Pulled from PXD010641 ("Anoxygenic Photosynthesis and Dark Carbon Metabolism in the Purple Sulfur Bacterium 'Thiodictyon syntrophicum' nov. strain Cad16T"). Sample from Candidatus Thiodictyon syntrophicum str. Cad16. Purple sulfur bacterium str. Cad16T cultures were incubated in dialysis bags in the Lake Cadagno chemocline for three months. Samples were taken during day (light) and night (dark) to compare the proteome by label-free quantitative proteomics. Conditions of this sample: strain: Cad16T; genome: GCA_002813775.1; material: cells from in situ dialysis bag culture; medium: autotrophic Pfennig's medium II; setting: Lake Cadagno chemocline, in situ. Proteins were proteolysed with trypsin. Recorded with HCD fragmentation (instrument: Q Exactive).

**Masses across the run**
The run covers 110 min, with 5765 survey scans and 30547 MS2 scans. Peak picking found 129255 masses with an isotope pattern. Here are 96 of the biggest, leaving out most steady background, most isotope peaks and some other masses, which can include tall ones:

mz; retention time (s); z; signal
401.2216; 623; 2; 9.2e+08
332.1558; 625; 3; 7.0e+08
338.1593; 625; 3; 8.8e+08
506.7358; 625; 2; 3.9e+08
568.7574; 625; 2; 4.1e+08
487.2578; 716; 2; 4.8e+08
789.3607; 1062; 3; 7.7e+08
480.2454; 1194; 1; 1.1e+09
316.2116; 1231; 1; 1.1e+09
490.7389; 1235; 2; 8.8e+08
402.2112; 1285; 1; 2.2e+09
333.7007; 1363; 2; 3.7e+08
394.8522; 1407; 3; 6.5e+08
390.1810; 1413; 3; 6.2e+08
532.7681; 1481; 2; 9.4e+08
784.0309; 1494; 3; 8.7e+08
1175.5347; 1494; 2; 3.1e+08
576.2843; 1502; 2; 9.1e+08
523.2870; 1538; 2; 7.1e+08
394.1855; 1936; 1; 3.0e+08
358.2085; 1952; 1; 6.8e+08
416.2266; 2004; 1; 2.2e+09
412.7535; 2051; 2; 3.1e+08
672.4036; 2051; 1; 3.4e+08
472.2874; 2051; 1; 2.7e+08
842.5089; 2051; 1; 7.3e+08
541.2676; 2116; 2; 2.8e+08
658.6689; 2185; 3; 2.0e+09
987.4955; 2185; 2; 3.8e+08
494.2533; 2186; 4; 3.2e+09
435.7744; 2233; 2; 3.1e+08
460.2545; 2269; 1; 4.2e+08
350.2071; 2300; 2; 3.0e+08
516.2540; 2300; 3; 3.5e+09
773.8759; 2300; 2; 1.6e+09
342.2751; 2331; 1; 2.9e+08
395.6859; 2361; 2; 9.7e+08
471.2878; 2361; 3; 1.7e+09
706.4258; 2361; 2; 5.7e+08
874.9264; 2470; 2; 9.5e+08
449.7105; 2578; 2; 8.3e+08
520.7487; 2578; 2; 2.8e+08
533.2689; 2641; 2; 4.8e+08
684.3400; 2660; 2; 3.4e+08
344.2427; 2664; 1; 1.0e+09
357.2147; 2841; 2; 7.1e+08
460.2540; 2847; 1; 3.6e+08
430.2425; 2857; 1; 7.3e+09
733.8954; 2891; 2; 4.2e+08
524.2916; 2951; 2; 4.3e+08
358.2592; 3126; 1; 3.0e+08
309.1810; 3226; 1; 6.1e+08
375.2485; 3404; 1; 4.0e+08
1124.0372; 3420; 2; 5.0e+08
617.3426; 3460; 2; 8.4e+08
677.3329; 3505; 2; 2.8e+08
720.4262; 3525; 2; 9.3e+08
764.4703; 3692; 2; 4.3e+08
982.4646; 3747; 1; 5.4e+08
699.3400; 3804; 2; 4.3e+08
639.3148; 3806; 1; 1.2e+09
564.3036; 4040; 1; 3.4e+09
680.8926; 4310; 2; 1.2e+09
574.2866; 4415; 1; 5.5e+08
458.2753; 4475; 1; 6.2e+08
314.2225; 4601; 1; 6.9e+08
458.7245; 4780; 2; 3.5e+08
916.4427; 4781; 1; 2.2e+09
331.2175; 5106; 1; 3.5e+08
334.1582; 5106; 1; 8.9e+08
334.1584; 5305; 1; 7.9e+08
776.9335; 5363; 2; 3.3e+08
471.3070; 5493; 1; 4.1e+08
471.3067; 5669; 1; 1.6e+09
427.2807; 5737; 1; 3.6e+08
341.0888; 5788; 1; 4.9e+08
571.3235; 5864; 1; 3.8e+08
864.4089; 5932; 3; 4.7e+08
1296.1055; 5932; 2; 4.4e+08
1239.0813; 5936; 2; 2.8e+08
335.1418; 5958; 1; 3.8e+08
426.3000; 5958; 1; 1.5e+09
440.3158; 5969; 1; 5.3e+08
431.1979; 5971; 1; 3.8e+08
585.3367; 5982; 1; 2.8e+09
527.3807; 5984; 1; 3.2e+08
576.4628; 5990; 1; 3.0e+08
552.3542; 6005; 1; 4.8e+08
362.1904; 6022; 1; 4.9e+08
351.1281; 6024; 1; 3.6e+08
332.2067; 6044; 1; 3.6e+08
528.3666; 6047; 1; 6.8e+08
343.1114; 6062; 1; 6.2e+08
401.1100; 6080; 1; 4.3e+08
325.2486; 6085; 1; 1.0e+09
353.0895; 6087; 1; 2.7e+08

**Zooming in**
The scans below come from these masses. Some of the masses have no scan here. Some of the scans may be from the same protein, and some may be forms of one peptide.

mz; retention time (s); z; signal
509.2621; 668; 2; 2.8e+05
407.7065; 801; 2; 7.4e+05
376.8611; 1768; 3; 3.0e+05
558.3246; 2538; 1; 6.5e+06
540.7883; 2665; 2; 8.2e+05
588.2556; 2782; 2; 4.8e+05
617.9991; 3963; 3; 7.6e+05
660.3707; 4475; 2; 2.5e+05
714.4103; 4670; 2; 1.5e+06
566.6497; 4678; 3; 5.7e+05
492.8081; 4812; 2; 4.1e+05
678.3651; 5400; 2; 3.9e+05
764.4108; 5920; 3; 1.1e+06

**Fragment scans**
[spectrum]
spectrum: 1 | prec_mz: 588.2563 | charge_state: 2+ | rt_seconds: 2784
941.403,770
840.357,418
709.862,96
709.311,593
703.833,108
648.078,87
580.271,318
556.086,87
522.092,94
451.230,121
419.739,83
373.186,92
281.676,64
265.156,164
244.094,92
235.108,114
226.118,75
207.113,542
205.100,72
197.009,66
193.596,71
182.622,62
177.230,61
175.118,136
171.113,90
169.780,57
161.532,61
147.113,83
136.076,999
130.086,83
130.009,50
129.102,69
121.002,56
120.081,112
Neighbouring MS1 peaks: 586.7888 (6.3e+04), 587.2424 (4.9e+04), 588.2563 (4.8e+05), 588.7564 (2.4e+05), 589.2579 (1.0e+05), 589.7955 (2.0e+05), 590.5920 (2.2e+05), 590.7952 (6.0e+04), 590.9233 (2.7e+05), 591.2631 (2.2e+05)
Proposed peptide: AYTMEEFER - confident, 99%
Fragment ions:
- Imm-F, 120.081
- Imm-Y, 136.076
- y1, 175.118
- a2, 207.113
- b2, 235.108
- y3, 451.230
- y4, 580.271
- y5, 709.311
- y6, 840.357
- y7, 941.403

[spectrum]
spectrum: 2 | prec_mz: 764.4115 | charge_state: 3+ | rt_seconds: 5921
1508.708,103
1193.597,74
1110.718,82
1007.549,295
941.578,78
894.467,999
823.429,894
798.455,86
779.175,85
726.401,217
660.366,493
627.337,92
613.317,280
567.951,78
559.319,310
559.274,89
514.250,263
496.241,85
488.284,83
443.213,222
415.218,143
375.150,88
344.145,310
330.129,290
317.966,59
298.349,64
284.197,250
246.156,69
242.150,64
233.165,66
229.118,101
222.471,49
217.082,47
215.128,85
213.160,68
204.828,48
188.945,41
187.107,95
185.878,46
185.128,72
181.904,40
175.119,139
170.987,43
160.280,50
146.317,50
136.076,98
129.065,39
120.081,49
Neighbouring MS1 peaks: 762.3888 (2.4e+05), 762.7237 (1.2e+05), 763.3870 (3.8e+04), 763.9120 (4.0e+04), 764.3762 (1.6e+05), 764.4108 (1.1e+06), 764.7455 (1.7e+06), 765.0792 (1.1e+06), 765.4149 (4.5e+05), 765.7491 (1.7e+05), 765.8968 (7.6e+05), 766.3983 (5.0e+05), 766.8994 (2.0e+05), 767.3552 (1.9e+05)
Proposed peptide: IDDVIAVIASTDAIAYTAELAR - fairly confident, 95%
Fragment ions:
- Imm-Y, 136.076
- y1, 175.119
- int IA, 185.128
- int VI, 213.160
- int TD, 217.082
- b2, 229.118
- y2, 246.156
- int VIA, 284.197
- int DDV, 330.129
- b3, 344.145
- int ASTD, 375.150
- a4, 415.218
- b4, 443.213
- y4, 488.284
- y5, 559.319
- b6, 627.337
- y6, 660.366
- b7, 726.401
- y7, 823.429
- y8, 894.467
- y9, 1007.549

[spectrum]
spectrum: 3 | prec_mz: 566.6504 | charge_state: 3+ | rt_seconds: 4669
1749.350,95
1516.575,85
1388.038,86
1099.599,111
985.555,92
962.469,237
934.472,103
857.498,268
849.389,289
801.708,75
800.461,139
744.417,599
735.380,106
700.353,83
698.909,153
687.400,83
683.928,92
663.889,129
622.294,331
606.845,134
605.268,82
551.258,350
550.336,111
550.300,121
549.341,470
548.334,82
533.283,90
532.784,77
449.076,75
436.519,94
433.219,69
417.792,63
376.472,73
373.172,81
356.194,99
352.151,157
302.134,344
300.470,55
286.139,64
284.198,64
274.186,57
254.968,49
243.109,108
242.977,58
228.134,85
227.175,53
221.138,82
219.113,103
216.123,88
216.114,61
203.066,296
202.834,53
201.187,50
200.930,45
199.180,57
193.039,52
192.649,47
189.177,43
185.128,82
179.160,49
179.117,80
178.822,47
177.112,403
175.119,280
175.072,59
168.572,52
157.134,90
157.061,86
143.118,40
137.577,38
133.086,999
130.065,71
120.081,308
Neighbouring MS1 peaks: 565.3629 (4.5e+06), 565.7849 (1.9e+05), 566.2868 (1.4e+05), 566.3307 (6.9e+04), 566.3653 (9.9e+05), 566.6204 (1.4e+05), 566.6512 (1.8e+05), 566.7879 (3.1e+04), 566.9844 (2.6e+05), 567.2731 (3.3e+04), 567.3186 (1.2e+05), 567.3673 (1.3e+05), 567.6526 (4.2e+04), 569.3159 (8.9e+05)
Proposed peptide: SDVALINQIGHYIVR - confident, 99%
Fragment ions:
- a2, 175.072
- y1, 175.119
- b2, 203.066
- y2, 274.186
- int VAL, 284.198
- int DVA, 286.139
- b3, 302.134
- int INQ, 356.194
- b4, 373.172
- y9^2, 550.300
- y4, 550.336
- y10^2, 606.845
- y5, 687.400
- y12^2, 698.909
- y6, 744.417
- y7, 857.498
- y8, 985.555
- y9, 1099.599

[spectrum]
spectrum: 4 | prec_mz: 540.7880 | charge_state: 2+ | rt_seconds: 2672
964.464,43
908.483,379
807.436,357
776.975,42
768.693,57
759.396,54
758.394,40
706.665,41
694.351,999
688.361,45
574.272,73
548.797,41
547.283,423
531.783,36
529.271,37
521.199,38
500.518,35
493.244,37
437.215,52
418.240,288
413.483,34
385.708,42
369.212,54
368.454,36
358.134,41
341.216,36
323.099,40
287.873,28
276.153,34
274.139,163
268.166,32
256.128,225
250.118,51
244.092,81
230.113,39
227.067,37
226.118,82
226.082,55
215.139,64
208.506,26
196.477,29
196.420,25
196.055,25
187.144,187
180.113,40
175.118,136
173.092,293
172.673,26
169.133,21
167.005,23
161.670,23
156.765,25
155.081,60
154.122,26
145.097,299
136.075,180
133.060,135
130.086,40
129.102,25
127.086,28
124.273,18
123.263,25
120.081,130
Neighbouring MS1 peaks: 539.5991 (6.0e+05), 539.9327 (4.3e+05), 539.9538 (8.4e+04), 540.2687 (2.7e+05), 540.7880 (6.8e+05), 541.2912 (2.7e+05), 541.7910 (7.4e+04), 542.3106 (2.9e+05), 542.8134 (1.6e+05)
Proposed peptide: TATLFEAATR - confident, 99%
Fragment ions:
- Imm-F, 120.081
- a2, 145.097
- b2-H2O, 155.081
- b2, 173.092
- y1, 175.118
- int TL-CO, 187.144
- int TL, 215.139
- b3-H2O, 256.128
- b3, 274.139
- b4-H2O, 369.212
- y4, 418.240
- y5-H2O, 529.271
- p-H2O^2, 531.783
- y5, 547.283
- y6, 694.351
- y7, 807.436
- y8, 908.483

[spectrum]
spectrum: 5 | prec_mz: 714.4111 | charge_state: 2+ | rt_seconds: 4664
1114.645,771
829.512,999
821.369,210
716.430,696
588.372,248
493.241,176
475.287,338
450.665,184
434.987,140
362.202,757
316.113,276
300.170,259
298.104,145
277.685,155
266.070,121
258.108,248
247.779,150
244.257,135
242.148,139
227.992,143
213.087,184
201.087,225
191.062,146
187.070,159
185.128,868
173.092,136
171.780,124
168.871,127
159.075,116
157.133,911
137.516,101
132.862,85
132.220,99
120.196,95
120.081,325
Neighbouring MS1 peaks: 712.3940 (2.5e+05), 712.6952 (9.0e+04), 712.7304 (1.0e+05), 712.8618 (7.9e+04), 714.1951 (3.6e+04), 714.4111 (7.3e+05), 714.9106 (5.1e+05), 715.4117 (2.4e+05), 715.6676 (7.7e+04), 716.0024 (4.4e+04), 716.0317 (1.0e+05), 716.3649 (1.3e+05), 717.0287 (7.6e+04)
Proposed peptide: IAEGEVLQLLNTK - confident, 99%
Fragment ions:
- a2, 157.133
- int EG-CO, 159.075
- int AE-CO, 173.092
- b2, 185.128
- int EG, 187.070
- int AE, 201.087
- int LQ, 242.148
- int AEG, 258.108
- int EGE-H2O, 298.104
- int EGE, 316.113
- y3, 362.202
- y4, 475.287
- y5, 588.372
- y6, 716.430
- y7, 829.512
- y10, 1114.645

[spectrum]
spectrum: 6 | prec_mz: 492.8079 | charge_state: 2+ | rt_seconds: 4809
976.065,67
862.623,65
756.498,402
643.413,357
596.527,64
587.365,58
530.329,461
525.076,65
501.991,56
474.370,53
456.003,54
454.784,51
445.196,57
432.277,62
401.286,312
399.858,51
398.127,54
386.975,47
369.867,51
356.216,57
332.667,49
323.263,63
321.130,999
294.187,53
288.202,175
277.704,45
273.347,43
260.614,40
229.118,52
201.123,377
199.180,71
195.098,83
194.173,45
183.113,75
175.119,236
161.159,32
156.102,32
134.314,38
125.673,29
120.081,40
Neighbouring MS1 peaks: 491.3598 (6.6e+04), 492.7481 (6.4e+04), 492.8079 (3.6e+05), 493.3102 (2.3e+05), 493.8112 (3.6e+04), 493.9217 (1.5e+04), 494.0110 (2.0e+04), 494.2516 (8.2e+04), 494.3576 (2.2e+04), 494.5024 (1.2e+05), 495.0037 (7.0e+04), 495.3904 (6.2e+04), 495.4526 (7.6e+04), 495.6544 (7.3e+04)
Proposed peptide: LDILIIER - leaning, 80% / another sequence or form - doubtful, 20%
Fragment ions:
- y1, 175.119
- a2, 201.123
- b2, 229.118
- int IIE, 356.216
- y4, 530.329
- y5, 643.413
- y6, 756.498

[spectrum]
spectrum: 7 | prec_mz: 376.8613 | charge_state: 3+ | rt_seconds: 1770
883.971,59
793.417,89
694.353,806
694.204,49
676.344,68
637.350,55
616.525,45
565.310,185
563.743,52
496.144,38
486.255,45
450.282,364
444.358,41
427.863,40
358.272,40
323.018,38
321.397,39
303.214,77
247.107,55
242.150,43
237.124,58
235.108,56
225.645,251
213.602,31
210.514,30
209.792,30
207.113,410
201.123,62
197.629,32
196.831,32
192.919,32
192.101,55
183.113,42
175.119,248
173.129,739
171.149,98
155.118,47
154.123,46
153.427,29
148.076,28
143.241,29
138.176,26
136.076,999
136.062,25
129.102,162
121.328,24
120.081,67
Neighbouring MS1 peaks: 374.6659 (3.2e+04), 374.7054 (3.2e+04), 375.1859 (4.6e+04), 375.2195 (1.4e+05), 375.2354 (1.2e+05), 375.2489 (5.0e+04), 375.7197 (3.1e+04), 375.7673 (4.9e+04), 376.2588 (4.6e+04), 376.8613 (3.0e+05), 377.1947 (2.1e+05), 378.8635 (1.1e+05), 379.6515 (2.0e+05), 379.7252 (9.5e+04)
Proposed peptide: AYTVEDFKR - confident, 99%
Fragment ions:
- Imm-F, 120.081
- Imm-Y, 136.076
- int TV-CO, 173.129
- y1, 175.119
- int TV-H2O, 183.113
- int TV, 201.123
- a2, 207.113
- y3^2, 225.645
- b2, 235.108
- y2, 303.214
- y3, 450.282
- y4, 565.310
- y5-H2O, 676.344
- y5, 694.353
- y6, 793.417

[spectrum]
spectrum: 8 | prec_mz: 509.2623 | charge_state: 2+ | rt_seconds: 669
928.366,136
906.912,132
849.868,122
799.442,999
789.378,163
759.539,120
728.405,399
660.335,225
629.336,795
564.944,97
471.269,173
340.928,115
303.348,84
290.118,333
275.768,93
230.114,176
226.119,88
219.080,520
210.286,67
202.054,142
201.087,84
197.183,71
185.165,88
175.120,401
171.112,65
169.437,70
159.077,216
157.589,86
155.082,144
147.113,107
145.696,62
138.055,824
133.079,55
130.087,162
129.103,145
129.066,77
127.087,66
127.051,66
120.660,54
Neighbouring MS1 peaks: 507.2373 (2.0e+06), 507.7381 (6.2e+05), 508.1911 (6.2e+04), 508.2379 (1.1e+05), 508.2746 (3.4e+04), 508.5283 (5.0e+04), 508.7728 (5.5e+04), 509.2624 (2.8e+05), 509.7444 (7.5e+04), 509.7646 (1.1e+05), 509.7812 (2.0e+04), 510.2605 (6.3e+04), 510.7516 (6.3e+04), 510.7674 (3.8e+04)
Proposed peptide: AM[Oxidation]AVGTPAQR - confident, 99%
Fragment ions:
- b2-CH4SO, 155.082
- int GT, 159.077
- int AV, 171.112
- y1, 175.120
- b2, 219.080
- b3-CH4SO, 226.119
- b3, 290.118
- y4, 471.269
- y6, 629.336
- y7, 728.405
- y8, 799.442

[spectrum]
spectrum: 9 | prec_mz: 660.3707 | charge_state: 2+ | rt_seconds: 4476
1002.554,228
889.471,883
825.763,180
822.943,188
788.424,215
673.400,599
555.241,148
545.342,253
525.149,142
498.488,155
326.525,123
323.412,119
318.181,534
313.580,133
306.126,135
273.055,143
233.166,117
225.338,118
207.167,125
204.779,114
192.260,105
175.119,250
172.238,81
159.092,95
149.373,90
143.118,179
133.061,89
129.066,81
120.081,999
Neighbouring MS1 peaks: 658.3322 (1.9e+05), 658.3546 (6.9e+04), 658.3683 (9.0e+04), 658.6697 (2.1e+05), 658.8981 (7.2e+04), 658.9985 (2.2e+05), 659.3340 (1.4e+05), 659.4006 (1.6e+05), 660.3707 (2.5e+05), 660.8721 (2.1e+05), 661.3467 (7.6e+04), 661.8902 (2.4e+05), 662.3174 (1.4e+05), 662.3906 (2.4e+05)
Proposed peptide: GLFLTDGAGITVR - confident, 99%
Fragment ions:
- Imm-F, 120.081
- int GA, 129.066
- a2, 143.118
- y1, 175.119
- b3, 318.181
- y5, 545.342
- y7, 673.400
- y8, 788.424
- y9, 889.471
- y10, 1002.554

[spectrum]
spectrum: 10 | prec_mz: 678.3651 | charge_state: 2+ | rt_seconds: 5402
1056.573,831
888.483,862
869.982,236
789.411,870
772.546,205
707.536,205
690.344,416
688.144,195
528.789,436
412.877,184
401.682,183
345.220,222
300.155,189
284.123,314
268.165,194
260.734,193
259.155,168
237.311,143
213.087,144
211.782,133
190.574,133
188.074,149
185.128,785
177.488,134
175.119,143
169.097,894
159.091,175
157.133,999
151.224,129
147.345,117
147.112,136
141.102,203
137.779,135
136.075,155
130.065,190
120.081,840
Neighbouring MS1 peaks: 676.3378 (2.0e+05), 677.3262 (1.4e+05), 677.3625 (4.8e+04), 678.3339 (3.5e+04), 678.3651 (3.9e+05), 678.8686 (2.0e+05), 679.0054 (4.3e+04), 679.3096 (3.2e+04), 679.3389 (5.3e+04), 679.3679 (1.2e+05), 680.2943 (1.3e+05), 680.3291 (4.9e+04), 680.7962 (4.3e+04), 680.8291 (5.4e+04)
Proposed peptide: ALDPAVVEDWLK - confident, 99%
Fragment ions:
- int PA-CO, 141.102
- y1, 147.112
- a2, 157.133
- Imm-W, 159.091
- int PA, 169.097
- b2, 185.128
- int DP, 213.087
- int PAV, 268.165
- int DPA, 284.123
- b3, 300.155
- y9^2, 528.789
- y5, 690.344
- y6, 789.411
- y7, 888.483
- y9, 1056.573

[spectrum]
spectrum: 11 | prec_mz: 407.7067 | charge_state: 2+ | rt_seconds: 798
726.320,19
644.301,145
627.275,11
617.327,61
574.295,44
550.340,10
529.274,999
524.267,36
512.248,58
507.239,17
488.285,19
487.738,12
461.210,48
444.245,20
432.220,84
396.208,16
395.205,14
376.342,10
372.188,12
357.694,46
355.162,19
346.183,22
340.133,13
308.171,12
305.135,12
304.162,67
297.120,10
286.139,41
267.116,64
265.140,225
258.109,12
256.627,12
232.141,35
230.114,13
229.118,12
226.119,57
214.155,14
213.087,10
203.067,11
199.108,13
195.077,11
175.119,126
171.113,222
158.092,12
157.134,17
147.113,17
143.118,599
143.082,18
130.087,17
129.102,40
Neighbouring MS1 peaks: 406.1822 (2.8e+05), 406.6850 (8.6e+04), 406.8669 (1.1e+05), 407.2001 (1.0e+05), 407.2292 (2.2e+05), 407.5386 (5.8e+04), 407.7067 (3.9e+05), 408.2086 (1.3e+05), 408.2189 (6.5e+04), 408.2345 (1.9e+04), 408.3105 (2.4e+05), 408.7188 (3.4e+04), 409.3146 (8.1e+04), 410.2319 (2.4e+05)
Proposed peptide: GLDPQER - confident, 99%
Fragment ions:
- a2, 143.118
- y1-NH3, 158.092
- b2, 171.113
- y1, 175.119
- int DP, 213.087
- int PQ, 226.119
- int LD, 229.118
- int QE-CO, 230.114
- y4-NH3^2, 256.627
- int QE, 258.109
- y4^2, 265.140
- b3, 286.139
- y2, 304.162
- int PQE, 355.162
- y3, 432.220
- y4-NH3, 512.248
- y4, 529.274
- y5-NH3, 627.275
- y5, 644.301

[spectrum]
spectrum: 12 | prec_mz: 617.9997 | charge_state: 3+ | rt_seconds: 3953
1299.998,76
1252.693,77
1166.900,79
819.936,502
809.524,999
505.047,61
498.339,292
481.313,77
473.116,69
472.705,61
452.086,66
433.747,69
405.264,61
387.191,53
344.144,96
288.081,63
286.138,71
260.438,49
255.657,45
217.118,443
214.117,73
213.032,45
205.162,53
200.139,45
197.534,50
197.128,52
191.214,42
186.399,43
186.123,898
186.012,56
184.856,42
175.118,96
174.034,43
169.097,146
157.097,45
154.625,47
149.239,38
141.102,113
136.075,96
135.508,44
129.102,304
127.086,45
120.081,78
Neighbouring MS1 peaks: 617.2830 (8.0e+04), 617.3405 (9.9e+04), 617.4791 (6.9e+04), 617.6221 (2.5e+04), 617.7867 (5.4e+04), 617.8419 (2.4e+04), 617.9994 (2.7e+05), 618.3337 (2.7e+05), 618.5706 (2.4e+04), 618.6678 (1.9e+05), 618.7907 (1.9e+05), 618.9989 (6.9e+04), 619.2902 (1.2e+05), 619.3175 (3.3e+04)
Proposed peptide: NVGDDLDEGKPTLPILR - fairly confident, 90%
Fragment ions:
- int VG-CO, 129.102
- int VG, 157.097
- y1, 175.118
- a2, 186.123
- b2, 214.117
- int GDD, 288.081
- int DDL, 344.144
- y7^2, 405.264
- y4-NH3, 481.313
- y4, 498.339
- y7, 809.524
- y15^2, 819.936

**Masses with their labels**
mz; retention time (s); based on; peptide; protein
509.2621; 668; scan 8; AM[Oxidation]AVGTPAQR; Octaprenyl diphosphate synthase (A0A2K8UDV0)
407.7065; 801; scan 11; GLDPQER; Uncharacterized protein (A0A2K8U5J6)
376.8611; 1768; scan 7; AYTVEDFKR; a variant or close relative of Uncharacterized protein (A0A2K8U5J6)
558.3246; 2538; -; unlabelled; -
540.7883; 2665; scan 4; TATLFEAATR; Octaprenyl diphosphate synthase (A0A2K8UDV0)
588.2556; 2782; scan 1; AYTMEEFER; Uncharacterized protein (A0A2K8U5J6)
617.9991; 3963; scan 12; NVGDDLDEGKPTLPILR; Octaprenyl diphosphate synthase (A0A2K8UDV0)
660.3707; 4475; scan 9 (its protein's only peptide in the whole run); GLFLTDGAGITVR; Right handed beta helix domain-containing protein (A0A2K8UIR7) (rests on one peptide)
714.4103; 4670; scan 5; IAEGEVLQLLNTK; Octaprenyl diphosphate synthase (A0A2K8UDV0)
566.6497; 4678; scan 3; SDVALINQIGHYIVR; Octaprenyl diphosphate synthase (A0A2K8UDV0)
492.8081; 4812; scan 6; LDILIIER (uncertain); Uncharacterized protein (A0A2K8U5J6), if the peptide is right
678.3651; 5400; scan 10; ALDPAVVEDWLK; a variant or close relative of Uncharacterized protein (A0A2K8U5J6)
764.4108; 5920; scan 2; IDDVIAVIASTDAIAYTAELAR; Octaprenyl diphosphate synthase (A0A2K8UDV0)

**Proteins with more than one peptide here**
- Scans 1, 7, 10 and 11: 4 peptides of Uncharacterized protein (THSYN_07740, A0A2K8U5J6, Candidatus Thiodictyon) or of its close relatives. Scan 6 may belong here too.
- Scans 2, 3, 4, 5, 8 and 12: 6 peptides of Octaprenyl diphosphate synthase (THSYN_24335, A0A2K8UDV0, Candidatus Thiodictyon). These scans cover residues 27-41, 142-154, 171-180, 226-252 and 267-288 of its 322 residues.